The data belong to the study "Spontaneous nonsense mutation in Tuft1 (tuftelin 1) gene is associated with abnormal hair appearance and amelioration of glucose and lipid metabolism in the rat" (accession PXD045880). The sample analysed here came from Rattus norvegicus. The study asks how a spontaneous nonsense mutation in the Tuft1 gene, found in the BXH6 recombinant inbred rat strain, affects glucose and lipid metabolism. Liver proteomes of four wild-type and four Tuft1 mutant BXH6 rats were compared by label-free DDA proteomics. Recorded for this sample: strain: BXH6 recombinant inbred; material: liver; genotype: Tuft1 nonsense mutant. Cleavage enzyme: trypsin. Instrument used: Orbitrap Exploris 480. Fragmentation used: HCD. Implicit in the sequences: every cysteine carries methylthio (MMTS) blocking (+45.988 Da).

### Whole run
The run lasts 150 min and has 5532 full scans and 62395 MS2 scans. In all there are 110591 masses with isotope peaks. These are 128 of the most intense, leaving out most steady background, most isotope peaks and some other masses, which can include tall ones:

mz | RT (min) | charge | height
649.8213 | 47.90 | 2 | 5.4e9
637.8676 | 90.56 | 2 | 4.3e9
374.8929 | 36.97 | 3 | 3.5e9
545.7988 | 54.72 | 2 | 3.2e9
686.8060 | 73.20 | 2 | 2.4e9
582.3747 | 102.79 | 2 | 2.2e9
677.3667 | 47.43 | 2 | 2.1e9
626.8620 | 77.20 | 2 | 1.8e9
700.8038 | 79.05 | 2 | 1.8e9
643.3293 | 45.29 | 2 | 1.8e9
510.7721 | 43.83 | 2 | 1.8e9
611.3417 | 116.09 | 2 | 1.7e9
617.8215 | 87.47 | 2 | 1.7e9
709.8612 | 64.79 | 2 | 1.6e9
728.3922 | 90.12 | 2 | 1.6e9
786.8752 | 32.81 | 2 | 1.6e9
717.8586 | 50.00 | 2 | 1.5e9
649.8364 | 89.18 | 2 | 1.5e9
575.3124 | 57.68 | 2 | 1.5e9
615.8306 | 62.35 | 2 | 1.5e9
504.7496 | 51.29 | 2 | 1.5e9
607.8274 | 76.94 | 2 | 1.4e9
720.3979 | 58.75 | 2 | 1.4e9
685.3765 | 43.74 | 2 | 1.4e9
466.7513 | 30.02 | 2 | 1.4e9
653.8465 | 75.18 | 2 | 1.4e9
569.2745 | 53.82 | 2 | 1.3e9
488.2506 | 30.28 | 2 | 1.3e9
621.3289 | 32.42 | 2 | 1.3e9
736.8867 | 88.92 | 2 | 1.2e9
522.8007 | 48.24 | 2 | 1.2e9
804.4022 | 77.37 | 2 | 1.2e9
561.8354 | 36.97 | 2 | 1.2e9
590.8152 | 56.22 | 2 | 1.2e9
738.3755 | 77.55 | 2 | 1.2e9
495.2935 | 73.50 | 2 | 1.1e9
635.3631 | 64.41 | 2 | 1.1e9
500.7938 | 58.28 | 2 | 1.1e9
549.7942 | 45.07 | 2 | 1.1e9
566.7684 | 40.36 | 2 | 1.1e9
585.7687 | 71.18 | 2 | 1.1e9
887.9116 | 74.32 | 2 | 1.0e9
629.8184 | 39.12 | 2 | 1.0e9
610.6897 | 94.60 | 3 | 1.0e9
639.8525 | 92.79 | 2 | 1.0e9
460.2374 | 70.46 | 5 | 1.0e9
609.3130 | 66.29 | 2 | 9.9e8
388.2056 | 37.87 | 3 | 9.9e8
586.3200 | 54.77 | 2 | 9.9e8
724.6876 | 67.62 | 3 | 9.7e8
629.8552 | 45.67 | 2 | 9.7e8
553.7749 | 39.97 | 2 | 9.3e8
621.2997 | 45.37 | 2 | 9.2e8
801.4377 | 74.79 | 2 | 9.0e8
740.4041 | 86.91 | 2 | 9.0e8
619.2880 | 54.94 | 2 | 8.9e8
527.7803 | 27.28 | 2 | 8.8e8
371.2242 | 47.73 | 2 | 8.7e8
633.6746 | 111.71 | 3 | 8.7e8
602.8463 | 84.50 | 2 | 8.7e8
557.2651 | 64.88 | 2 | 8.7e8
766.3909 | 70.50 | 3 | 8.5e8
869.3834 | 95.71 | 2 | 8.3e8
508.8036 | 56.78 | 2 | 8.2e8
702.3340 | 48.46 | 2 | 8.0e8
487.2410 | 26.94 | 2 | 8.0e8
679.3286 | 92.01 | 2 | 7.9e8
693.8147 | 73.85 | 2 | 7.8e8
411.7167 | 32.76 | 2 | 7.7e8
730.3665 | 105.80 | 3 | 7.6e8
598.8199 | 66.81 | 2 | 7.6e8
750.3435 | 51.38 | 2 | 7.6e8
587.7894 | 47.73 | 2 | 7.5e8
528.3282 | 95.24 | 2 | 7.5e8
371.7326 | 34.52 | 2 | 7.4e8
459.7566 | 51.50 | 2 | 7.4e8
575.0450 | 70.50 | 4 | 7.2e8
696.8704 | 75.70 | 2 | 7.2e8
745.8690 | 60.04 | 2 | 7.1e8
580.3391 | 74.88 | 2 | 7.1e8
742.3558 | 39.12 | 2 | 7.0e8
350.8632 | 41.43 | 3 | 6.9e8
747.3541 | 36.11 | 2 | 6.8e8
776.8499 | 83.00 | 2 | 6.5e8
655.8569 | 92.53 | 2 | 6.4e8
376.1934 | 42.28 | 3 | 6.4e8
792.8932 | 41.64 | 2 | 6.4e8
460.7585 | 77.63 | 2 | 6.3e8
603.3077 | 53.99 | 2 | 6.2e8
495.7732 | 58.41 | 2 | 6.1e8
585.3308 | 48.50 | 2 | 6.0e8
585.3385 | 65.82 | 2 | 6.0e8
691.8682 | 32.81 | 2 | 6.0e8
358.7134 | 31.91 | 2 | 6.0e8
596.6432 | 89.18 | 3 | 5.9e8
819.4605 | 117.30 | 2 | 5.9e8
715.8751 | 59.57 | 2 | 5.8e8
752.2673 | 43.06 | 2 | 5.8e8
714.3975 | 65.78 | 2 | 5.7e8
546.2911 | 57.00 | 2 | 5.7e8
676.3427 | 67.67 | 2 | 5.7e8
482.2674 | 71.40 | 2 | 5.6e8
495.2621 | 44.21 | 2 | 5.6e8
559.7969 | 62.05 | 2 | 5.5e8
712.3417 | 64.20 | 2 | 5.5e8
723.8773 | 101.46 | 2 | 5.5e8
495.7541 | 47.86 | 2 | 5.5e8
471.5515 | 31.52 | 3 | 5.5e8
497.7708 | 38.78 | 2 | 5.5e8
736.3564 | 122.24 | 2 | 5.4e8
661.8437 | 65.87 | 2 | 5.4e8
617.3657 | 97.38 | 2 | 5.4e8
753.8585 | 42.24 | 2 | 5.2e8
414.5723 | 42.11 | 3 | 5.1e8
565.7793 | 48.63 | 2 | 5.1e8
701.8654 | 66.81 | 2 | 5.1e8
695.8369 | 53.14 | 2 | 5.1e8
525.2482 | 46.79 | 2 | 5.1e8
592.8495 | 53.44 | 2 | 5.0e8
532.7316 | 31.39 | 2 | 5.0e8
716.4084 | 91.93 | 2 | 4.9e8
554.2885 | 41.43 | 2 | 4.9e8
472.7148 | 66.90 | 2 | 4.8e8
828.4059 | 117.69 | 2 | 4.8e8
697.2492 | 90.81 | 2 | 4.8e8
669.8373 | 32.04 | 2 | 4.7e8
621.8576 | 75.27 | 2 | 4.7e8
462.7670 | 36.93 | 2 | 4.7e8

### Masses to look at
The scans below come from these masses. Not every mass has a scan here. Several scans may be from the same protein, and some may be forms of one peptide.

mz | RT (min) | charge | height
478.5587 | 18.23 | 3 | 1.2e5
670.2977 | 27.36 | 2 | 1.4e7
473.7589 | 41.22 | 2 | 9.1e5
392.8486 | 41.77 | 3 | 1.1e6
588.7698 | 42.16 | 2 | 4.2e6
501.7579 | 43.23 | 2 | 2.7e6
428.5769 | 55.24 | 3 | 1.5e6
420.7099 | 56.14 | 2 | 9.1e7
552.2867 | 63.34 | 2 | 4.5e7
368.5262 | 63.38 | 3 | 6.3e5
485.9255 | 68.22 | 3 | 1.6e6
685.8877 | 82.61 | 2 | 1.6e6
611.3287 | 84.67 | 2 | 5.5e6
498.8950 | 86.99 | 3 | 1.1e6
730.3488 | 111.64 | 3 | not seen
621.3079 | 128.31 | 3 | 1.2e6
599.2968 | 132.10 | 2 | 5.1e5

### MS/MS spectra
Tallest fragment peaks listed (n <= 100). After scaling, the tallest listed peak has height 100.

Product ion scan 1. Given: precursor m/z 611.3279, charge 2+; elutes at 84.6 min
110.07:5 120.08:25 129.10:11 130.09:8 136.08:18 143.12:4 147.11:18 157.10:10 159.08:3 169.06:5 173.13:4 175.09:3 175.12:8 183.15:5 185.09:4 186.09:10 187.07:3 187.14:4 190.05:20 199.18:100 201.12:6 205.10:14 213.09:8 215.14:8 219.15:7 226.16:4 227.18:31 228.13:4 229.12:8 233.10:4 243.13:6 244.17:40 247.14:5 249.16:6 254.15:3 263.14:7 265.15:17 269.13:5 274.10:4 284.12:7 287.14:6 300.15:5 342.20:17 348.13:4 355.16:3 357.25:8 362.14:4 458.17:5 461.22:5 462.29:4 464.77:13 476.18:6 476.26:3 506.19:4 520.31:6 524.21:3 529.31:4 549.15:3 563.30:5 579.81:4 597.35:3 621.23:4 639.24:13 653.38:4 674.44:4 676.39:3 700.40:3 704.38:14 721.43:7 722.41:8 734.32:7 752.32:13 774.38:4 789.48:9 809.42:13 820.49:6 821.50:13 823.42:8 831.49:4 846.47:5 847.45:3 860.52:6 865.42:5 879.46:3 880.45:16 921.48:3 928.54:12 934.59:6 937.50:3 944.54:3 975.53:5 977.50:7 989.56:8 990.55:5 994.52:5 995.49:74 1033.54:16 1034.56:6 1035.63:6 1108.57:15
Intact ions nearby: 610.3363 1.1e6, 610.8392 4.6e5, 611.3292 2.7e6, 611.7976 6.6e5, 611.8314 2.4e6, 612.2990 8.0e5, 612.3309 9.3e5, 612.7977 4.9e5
Ranked matches:
- TMEALLSSIEK [90%]
Peak annotations:
mz,ion
147.11,y1
476.26,y4
563.30,y5
676.39,y6
789.48,y7
860.52,y8
989.56,y9
233.10,b2
362.14,b3
129.10,y1-18
130.09,y1-17
205.10,a2

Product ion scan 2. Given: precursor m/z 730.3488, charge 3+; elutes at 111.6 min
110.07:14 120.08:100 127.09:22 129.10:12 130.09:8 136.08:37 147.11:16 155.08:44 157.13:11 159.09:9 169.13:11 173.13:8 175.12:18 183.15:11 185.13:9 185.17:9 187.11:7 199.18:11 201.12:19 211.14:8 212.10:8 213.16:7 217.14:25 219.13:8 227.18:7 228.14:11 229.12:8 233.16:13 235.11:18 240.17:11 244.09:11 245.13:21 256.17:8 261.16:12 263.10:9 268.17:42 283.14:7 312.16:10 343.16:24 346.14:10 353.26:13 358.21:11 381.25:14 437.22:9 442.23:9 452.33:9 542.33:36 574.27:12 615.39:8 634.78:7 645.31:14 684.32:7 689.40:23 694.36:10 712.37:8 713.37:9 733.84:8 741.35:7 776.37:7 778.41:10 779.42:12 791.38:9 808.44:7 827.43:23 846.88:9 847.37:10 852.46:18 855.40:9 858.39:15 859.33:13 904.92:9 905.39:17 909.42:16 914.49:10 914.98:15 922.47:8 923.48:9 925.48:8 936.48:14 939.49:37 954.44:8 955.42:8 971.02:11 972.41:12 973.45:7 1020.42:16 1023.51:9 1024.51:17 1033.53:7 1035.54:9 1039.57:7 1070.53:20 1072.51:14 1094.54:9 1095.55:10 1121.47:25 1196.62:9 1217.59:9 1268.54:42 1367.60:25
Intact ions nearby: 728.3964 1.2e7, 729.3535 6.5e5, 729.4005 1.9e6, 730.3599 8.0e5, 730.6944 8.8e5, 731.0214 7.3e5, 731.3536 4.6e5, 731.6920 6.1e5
Ranked matches:
- EVQGNESDLFMSYFPQGLK [99%]
Peak annotations:
mz,ion
147.11,y1
542.33,y5
689.40,y6
852.46,y7
939.49,y8
1070.53,y9
1217.59,y10
229.12,b2
859.33,b8
972.41,b9
129.10,y1-18
130.09,y1-17
922.47,y8-17
201.12,a2
120.08,immonium F
136.08,immonium Y
923.48,y8-17 isotope

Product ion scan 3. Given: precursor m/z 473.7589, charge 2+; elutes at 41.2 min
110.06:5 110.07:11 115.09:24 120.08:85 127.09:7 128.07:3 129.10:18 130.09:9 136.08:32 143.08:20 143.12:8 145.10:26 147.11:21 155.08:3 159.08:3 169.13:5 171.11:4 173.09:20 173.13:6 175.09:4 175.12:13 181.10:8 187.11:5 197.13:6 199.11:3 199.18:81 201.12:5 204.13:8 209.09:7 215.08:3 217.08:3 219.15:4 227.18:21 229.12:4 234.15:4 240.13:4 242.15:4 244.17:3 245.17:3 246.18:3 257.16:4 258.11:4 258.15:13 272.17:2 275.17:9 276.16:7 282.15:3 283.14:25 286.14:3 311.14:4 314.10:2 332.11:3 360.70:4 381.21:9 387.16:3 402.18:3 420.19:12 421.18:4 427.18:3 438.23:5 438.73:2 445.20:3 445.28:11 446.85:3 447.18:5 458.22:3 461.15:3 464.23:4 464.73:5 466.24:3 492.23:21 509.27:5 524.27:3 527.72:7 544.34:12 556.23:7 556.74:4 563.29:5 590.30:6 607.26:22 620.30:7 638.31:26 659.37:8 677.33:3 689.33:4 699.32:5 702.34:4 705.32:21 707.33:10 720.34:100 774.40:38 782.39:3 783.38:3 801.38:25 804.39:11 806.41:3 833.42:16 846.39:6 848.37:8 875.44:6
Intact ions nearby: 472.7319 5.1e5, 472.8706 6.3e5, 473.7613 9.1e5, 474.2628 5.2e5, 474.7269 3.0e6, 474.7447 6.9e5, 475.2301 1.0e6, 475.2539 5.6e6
Ranked matches:
- LILDSEEK [99%]
Peak annotations:
mz,ion
147.11,y1
276.16,y2
492.23,y4
607.26,y5
720.34,y6
833.42,y7
227.18,b2
129.10,y1-18
130.09,y1-17
258.15,y2-18
702.34,y6-18
782.39,b7-18
199.18,a2
314.10,int(DSE-18)
332.11,int(DSE)
461.15,int(DSEE)

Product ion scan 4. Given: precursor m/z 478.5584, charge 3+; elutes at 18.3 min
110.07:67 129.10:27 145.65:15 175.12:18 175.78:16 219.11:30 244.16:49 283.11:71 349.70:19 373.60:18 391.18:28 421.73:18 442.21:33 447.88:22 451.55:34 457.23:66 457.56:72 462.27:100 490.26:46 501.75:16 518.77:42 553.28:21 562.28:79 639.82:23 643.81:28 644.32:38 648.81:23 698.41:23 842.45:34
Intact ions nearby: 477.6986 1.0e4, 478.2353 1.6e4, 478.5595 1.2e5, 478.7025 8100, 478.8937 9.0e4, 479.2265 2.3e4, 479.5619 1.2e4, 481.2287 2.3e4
Ranked matches:
- M(ox)YSGHGSHVTSVR [99%]
Peak annotations:
mz,ion
175.12,y1
462.27,y4
698.41,y6
349.70,y6(2+)
842.45,y8
421.73,y8(2+)
490.26,y9(2+)
518.77,y10(2+)
562.28,y11(2+)
643.81,y12(2+)
553.28,y11-18(2+)
283.11,a2
457.23,p-64(3+)
110.07,immonium H
457.56,p-64(3+) isotope
644.32,y12(2+) isotope

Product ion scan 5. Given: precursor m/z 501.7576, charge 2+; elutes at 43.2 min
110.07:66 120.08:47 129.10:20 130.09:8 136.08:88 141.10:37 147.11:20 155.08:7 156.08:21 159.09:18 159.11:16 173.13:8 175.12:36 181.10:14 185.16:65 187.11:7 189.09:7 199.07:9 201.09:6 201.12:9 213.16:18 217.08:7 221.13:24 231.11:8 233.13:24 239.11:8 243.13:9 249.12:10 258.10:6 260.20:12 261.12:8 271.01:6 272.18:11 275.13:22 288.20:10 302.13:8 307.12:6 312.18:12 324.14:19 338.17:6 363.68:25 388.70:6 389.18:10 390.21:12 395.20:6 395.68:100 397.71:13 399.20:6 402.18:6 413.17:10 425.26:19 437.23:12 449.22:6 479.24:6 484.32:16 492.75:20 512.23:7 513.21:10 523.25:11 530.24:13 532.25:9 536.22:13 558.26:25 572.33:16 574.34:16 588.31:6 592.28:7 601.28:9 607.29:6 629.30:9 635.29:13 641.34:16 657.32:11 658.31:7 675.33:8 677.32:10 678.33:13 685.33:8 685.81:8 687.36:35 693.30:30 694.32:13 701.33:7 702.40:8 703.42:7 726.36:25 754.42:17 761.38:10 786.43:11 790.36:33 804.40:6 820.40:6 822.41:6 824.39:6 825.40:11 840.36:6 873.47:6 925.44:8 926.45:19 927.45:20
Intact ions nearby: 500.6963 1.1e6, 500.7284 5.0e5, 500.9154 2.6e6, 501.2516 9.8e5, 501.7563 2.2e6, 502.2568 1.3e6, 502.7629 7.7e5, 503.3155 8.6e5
Ranked matches:
- ESVDFLHR [99%]
Peak annotations:
mz,ion
175.12,y1
312.18,y2
425.26,y3
572.33,y4
687.36,y5
786.43,y6
873.47,y7
437.23,y7(2+)
217.08,b2
199.07,b2-18
413.17,b4-18
189.09,a2
492.75,p-18(2+)
302.13,int(SVD)
110.07,immonium H
120.08,immonium F

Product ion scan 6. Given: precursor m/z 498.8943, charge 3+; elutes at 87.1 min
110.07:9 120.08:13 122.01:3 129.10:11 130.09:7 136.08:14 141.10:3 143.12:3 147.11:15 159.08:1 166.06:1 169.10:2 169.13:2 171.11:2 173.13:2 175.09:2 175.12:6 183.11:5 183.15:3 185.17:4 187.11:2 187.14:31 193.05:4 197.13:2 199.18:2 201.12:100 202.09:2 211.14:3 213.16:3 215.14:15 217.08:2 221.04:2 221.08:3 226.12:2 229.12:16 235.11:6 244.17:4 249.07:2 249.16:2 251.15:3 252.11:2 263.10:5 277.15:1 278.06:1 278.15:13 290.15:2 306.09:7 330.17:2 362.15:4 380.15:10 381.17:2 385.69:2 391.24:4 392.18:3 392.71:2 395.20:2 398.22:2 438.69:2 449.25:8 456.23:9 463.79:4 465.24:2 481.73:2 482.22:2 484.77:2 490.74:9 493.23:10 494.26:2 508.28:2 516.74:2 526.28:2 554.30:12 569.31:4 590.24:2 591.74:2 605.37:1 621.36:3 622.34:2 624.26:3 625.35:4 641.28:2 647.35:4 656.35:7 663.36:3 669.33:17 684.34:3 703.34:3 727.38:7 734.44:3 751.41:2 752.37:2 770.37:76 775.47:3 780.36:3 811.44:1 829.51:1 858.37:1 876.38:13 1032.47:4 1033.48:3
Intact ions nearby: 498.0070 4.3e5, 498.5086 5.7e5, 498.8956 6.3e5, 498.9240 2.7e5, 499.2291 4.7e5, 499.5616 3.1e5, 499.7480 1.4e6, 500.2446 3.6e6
Ranked matches:
- TLVCGVCASLGSHR [99%]
Peak annotations:
mz,ion
175.12,y1
456.23,y4
569.31,y5
656.35,y6
727.38,y7
876.38,y8
438.69,y8(2+)
1032.47,y10
516.74,y10(2+)
215.14,b2
858.37,y8-18
197.13,b2-18
187.14,a2
110.07,immonium H

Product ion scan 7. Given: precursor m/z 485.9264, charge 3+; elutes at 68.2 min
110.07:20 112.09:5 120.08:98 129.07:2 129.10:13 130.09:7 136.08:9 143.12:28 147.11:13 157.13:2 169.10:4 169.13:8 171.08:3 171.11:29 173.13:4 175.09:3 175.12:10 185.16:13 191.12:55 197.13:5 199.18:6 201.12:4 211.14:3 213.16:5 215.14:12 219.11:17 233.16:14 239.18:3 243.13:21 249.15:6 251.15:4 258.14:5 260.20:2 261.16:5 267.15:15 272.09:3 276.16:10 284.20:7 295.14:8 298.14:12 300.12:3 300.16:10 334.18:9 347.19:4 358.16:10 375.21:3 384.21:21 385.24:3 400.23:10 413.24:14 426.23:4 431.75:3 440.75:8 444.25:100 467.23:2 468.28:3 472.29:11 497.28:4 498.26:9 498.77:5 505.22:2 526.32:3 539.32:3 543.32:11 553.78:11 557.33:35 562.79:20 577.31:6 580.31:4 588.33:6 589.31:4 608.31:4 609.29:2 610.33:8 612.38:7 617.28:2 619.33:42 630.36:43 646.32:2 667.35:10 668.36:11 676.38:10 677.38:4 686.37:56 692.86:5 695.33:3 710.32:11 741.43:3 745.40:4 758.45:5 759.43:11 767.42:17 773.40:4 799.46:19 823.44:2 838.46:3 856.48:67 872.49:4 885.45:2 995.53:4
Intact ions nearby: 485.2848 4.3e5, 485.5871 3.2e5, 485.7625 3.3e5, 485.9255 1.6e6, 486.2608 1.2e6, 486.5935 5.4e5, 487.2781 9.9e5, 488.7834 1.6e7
Ranked matches:
- AFLEDLHSAPSLR [99%]
Peak annotations:
mz,ion
175.12,y1
472.29,y4
543.32,y5
630.36,y6
767.42,y7
384.21,y7(2+)
440.75,y8(2+)
995.53,y9
498.26,y9(2+)
562.79,y10(2+)
619.33,y11(2+)
692.86,y12(2+)
219.11,b2
375.21,y7-18(2+)
431.75,y8-18(2+)
553.78,y10-18(2+)
610.33,y11-18(2+)
191.12,a2
358.16,int(LED)
110.07,immonium H
112.09,immonium R-17
120.08,immonium F

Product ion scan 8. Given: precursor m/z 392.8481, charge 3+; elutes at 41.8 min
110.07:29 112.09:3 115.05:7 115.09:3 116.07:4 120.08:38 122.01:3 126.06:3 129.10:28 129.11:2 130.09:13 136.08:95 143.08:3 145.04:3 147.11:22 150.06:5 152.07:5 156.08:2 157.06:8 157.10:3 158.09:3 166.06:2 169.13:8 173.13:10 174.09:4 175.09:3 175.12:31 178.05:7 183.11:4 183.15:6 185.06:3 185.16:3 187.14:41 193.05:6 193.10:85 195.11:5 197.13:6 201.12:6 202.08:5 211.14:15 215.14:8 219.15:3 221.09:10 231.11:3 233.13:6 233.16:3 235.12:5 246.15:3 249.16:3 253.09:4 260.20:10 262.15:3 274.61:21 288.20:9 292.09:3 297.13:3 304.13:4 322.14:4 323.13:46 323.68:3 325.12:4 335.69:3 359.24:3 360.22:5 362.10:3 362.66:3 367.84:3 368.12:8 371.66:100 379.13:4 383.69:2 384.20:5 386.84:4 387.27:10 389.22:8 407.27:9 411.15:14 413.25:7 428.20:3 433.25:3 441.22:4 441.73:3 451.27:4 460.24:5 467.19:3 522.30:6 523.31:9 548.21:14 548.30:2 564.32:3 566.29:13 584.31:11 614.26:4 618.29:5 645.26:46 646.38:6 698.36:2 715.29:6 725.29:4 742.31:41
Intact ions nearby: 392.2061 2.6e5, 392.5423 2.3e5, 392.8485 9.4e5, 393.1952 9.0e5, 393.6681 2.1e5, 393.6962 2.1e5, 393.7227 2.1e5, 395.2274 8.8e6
Ranked matches:
- GYTLPPHCSR [99%]
Peak annotations:
mz,ion
175.12,y1
262.15,y2
411.15,y3
548.21,y4
274.61,y4(2+)
645.26,y5
323.13,y5(2+)
742.31,y6
371.66,y6(2+)
428.20,y7(2+)
221.09,b2
322.14,b3
383.69,b7(2+)
158.09,y1-17
725.29,y6-17
362.66,y6-18(2+)
304.13,b3-18
193.10,a2
386.84,p-18(3+)
183.15,int(LP-28)
187.14,int(TL-28)
195.11,int(PP)
197.13,int(TL-18)
211.14,int(LP)
215.14,int(TL)
235.12,int(PH)
110.07,immonium H
112.09,immonium R-17
129.11,immonium R
136.08,immonium Y

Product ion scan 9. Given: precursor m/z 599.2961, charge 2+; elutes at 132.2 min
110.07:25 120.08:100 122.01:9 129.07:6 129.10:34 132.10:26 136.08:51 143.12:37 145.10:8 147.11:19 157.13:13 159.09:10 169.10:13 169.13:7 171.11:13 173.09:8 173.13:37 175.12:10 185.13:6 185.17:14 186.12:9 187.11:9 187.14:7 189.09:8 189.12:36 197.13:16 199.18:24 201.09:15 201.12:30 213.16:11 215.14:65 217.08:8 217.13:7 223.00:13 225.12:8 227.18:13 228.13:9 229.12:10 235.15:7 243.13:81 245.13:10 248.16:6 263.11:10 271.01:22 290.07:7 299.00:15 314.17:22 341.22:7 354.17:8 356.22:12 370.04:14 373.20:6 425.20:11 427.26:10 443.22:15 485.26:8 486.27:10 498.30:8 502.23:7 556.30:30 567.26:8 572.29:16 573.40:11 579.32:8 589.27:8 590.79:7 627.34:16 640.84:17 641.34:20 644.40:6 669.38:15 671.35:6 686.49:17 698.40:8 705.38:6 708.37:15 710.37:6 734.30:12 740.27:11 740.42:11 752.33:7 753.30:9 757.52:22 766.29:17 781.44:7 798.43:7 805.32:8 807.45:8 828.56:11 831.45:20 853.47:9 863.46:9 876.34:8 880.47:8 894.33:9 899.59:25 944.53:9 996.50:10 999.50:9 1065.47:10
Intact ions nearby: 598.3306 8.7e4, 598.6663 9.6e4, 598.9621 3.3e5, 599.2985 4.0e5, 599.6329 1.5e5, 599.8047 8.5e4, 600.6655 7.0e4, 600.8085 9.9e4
Ranked matches:
- CCAAAIIVLTK [90%]
Peak annotations:
mz,ion
147.11,y1
248.16,y2
573.40,y5
686.49,y6
757.52,y7
828.56,y8
899.59,y9
299.00,b2
370.04,b3
129.10,y1-18
122.01,a1
271.01,a2
590.79,p-17(2+)

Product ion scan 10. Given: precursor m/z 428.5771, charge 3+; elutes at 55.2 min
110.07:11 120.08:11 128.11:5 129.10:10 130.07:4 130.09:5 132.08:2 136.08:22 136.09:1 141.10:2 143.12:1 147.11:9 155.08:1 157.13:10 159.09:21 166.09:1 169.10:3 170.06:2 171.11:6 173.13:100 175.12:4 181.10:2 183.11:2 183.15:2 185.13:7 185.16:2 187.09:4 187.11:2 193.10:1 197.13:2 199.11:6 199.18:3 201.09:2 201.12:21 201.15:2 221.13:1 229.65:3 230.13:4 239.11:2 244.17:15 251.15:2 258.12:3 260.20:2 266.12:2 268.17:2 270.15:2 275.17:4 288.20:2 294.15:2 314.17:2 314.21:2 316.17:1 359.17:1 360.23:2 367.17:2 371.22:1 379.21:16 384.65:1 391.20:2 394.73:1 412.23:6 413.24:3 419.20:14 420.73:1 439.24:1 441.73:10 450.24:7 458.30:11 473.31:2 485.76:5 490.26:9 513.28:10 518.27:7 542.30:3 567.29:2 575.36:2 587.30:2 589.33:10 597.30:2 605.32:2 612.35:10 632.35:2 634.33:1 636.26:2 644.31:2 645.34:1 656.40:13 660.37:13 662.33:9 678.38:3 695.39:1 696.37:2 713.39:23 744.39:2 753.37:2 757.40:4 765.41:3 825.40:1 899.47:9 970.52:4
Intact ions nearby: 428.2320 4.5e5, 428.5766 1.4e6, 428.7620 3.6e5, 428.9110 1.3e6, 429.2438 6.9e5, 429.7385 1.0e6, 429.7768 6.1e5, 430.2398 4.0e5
Ranked matches:
- SILAWTVTHQK [99%]
Peak annotations:
mz,ion
147.11,y1
275.17,y2
412.23,y3
513.28,y4
612.35,y5
713.39,y6
899.47,y7
450.24,y7(2+)
970.52,y8
485.76,y8(2+)
542.30,y9(2+)
201.12,b2
314.21,b3
129.10,y1-18
130.09,y1-17
695.39,y6-18
696.37,y6-17
441.73,y7-17(2+)
183.11,b2-18
173.13,a2
157.13,int(LA-28)
185.13,int(LA)
230.13,int(AW-28)
239.11,int(TH)
258.12,int(AW)
266.12,int(HQ)
359.17,int(AWT)
367.17,int(THQ)
110.07,immonium H
159.09,immonium W
Apparently also in the isolation window: RFDVSGYPTLK, 3+, precursor 428.23. Ions: y2 260.20, b3 419.20, y4 458.30, b6 662.33, y6 678.38, y7 765.41

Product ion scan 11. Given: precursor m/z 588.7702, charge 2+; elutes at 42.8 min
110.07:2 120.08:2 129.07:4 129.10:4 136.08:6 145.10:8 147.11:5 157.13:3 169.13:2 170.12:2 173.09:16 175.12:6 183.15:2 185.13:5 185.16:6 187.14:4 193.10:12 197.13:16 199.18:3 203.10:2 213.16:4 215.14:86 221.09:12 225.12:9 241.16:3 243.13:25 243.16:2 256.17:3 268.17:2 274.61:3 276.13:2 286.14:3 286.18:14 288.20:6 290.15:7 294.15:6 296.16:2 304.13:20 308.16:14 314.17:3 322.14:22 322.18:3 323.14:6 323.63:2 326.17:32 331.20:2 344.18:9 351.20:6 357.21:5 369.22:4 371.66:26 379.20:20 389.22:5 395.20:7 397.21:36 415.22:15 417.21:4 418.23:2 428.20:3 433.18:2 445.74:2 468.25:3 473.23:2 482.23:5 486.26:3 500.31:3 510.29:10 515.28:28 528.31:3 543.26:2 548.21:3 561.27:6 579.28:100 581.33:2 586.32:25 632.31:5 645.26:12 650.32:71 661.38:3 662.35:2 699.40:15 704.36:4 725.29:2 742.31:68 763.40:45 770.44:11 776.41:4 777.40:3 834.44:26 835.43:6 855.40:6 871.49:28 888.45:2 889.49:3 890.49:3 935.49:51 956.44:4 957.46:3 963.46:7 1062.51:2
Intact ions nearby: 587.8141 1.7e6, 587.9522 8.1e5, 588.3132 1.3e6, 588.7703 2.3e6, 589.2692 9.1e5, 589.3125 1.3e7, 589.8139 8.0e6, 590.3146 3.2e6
The same neutral mass as scan 8, at another charge. Shared peaks include that scan's b2, b3, y1, y4, y5, y6, y6(2+) and y7(2+).
Ranked matches:
- GYTLPPHCSR [99%]
Peak annotations:
mz,ion
175.12,y1
548.21,y4
645.26,y5
742.31,y6
371.66,y6(2+)
855.40,y7
428.20,y7(2+)
956.44,y8
221.09,b2
322.14,b3
725.29,y6-17
304.13,b3-18
417.21,b4-18
193.10,a2
294.15,a3
110.07,immonium H
136.08,immonium Y
Apparently also in the isolation window: EITALAPSTM(ox)K, 2+, precursor 589.31. Ions: y1 147.11, b2 243.13, b3 344.18, y3 395.20, b4 415.22, b5 528.31, y5 579.28, y6 650.32, y7 763.40, y8 834.44, y9 935.49

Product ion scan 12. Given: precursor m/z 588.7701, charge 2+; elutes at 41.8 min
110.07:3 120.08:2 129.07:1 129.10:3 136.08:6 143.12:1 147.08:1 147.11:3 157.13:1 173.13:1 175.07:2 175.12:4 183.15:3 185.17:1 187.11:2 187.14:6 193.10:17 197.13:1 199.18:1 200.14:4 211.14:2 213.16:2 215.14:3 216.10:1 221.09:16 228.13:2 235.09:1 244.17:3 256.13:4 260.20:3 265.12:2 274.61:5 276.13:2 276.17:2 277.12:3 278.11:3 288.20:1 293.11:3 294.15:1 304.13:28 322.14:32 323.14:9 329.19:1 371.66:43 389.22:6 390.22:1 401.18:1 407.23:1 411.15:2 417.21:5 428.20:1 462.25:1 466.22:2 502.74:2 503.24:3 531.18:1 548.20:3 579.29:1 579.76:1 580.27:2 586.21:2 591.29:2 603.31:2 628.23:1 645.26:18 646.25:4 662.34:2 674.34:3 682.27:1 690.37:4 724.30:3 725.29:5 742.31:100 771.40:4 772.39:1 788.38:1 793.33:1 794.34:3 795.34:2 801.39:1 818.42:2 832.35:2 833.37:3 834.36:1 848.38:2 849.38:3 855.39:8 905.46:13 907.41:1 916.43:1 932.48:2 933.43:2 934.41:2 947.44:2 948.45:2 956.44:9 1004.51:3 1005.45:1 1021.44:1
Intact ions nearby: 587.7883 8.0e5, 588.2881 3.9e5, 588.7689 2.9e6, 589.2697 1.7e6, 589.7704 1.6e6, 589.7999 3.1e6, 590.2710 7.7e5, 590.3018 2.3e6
The same precursor as scan 11. Recurring here: that scan's y1, y4, y5, y6, y6(2+), y7, y7(2+) and y8.
Ranked matches:
- GYTLPPHCSR [99%]
Peak annotations:
mz,ion
175.12,y1
411.15,y3
548.20,y4
645.26,y5
323.14,y5(2+)
742.31,y6
371.66,y6(2+)
855.39,y7
428.20,y7(2+)
956.44,y8
221.09,b2
322.14,b3
531.18,y4-17
628.23,y5-17
724.30,y6-18
725.29,y6-17
304.13,b3-18
417.21,b4-18
193.10,a2
294.15,a3
579.76,p-18(2+)
183.15,int(LP-28)
187.14,int(TL-28)
197.13,int(TL-18)
211.14,int(LP)
215.14,int(TL)
265.12,int(YT)
110.07,immonium H
136.08,immonium Y

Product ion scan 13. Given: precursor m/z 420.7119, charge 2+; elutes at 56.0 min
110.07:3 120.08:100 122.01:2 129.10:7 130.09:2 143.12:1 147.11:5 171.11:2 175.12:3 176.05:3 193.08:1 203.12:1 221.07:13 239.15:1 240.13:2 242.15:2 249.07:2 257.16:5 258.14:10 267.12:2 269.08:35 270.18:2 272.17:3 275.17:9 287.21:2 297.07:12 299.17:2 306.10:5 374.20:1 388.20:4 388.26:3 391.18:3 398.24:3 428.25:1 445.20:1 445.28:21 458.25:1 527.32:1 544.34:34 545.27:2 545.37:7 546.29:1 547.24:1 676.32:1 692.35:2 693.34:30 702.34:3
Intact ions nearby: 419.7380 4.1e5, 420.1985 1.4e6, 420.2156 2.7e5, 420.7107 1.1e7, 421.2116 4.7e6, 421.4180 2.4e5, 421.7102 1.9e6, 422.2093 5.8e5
Ranked matches:
- FCVGLQK [99%]
Peak annotations:
mz,ion
147.11,y1
275.17,y2
388.26,y3
445.28,y4
544.34,y5
693.34,y6
297.07,b2
129.10,y1-18
130.09,y1-17
257.16,y2-18
258.14,y2-17
428.25,y4-17
527.32,y5-17
676.32,y6-17
269.08,a2
143.12,int(GL-28)
171.11,int(GL)
242.15,int(LQ)
249.07,int(CV)
270.18,int(VGL)
299.17,int(GLQ)
306.10,int(CVG)
398.24,int(VGLQ)
120.08,immonium F

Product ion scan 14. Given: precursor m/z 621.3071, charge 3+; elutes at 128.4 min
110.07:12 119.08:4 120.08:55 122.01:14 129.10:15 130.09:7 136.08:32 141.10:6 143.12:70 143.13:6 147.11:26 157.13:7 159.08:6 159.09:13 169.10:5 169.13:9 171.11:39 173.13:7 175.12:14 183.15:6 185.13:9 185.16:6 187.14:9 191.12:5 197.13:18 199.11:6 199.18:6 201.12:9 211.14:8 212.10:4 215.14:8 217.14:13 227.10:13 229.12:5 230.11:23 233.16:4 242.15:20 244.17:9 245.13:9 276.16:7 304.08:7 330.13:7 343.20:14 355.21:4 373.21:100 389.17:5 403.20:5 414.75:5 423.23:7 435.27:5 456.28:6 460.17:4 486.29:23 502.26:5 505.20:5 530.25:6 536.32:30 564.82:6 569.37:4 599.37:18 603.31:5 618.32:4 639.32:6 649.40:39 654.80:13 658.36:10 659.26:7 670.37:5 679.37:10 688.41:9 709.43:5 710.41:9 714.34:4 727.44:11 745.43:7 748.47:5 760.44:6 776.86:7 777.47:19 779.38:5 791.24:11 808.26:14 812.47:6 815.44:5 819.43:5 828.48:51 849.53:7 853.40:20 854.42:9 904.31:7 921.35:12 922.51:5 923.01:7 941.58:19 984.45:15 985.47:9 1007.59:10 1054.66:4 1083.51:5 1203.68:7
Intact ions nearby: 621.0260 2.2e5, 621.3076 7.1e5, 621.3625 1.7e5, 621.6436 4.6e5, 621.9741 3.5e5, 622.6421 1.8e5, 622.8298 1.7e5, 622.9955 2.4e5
Ranked matches:
- GLACNPGCIITQILPEK [99%]
Peak annotations:
mz,ion
147.11,y1
276.16,y2
373.21,y3
486.29,y4
599.37,y5
727.44,y6
828.48,y7
414.75,y7(2+)
941.58,y8
1054.66,y9
679.37,y12(2+)
171.11,b2
242.15,b3
505.20,b5
659.26,b7
808.26,b8
921.35,b9
129.10,y1-18
130.09,y1-17
709.43,y6-18
710.41,y6-17
670.37,y12-18(2+)
791.24,b8-17
904.31,b9-17
143.12,a2
304.08,int(PGC)
343.20,int(ITQ)
456.28,int(IITQ)
530.25,int(PGCII)

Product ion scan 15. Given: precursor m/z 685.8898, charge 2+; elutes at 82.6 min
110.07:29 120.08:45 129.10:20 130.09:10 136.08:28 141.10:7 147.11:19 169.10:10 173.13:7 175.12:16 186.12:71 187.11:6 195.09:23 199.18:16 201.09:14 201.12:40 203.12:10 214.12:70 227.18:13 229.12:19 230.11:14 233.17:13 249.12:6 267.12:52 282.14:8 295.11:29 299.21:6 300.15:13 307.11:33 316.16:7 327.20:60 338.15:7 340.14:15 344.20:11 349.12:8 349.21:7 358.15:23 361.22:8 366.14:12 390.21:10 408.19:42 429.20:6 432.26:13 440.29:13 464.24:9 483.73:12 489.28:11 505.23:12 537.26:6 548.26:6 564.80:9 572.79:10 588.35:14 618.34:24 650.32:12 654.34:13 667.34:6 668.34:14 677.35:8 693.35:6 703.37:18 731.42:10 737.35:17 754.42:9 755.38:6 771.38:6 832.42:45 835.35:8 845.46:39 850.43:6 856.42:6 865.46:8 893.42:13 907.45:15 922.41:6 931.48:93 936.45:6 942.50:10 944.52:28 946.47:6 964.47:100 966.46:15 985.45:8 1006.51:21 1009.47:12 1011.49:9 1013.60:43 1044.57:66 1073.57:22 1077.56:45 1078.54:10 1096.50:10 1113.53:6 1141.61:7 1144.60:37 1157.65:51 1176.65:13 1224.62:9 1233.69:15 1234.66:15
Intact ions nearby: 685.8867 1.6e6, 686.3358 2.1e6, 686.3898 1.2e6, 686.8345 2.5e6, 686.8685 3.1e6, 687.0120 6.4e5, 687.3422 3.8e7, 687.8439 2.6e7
Ranked matches:
- NVLIVEDVVGTGR [99%]
Peak annotations:
mz,ion
175.12,y1
390.21,y4
489.28,y5
588.35,y6
703.37,y7
832.42,y8
931.48,y9
1044.57,y10
1157.65,y11
214.12,b2
327.20,b3
440.29,b4
316.16,y3-17
408.19,y8-17(2+)
865.46,b8-17
186.12,a2
299.21,a3
Apparently also in the isolation window: EVAEVNLWGTVR, 2+, precursor 686.87. Ions: b2 229.12, b3 300.15, b4 429.20, y4 432.26, y5 618.34, y6 731.42, y7 845.46, y9 1073.57, y10 1144.60

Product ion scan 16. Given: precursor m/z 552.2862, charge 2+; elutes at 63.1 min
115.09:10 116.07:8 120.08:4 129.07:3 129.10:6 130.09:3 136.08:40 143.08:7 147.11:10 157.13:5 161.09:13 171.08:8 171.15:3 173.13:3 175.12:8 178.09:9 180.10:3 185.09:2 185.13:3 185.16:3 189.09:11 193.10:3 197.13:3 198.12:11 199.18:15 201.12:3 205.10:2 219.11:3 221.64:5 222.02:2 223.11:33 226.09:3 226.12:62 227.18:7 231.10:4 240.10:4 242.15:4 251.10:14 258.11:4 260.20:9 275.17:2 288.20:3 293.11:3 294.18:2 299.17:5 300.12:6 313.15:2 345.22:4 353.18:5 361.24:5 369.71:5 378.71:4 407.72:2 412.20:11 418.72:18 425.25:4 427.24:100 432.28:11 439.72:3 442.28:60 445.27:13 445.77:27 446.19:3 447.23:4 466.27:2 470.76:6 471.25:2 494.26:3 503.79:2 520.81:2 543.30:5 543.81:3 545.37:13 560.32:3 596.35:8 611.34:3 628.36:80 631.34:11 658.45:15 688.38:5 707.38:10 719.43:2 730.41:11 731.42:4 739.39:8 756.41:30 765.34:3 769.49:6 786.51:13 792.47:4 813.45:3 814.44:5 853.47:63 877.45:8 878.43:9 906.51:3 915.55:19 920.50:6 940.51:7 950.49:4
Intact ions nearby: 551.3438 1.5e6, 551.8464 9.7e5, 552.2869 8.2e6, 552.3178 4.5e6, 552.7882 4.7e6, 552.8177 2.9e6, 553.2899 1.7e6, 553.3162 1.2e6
Ranked matches:
- YSPQWPGIR [99%]
Peak annotations:
mz,ion
175.12,y1
288.20,y2
345.22,y3
442.28,y4
221.64,y4(2+)
628.36,y5
756.41,y6
378.71,y6(2+)
853.47,y7
427.24,y7(2+)
940.51,y8
470.76,y8(2+)
251.10,b2
425.25,y4-17
611.34,y5-17
739.39,y6-17
418.72,y7-17(2+)
223.11,a2
185.09,int(SP)
198.12,int(PQ-28)
226.12,int(PQ)
313.15,int(SPQ)
412.20,int(PQW)
136.08,immonium Y
Apparently also in the isolation window: STEQILATLK, 2+, precursor 552.32. Ions: y1 147.11, b2 189.09, y2 260.20, y3 361.24, y4 432.28, y5 545.37, y6 658.45, y7 786.51, y8 915.55

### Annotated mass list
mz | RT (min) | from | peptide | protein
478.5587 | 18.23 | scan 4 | M(ox)YSGHGSHVTSVR | a variant or close relative of Eml2
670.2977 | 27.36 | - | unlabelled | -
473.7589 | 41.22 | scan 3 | LILDSEEK | FAD synthase (A6J6F7)
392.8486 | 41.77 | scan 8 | GYTLPPHCSR | Ckm
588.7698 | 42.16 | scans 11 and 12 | GYTLPPHCSR | Ckm
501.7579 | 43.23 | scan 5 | ESVDFLHR | Ido2
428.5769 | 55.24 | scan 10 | SILAWTVTHQK | Gla
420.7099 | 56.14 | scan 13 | FCVGLQK | Ckm
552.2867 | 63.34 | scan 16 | YSPQWPGIR | Srd5a1
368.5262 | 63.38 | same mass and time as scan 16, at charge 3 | YSPQWPGIR | Srd5a1
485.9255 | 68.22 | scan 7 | AFLEDLHSAPSLR | Ido2
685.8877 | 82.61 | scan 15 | NVLIVEDVVGTGR | Prtfdc1
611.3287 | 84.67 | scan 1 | TMEALLSSIEK | Prtfdc1
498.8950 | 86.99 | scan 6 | TLVCGVCASLGSHR | Trim72
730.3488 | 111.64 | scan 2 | EVQGNESDLFMSYFPQGLK | Capg
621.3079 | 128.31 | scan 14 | GLACNPGCIITQILPEK | Gla
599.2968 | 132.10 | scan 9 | CCAAAIIVLTK | Pklr

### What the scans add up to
- Scans 1 and 15: 2 peptides of Phosphoribosyl transferase domain containing 1 (Prtfdc1, A0ABK0LLE0). These scans cover residues 178-201 of its 304 residues.
- Scans 5 and 7: 2 peptides of Indoleamine 2,3-dioxygenase 2 (Ido2, F1LV46). These scans cover residues 288-295 and 306-318 of its 405 residues.
- Scans 8, 11, 12 and 13: 2 peptides of Creatine kinase M-type (Ckm, P00564). These scans cover residues 139-148 and 253-259 of its 381 residues.
- Scans 10 and 14: 2 peptides of Alpha-galactosidase (Gla, A0ABK0LNX9). These scans cover residues 243-253 and 377-393 of its 423 residues.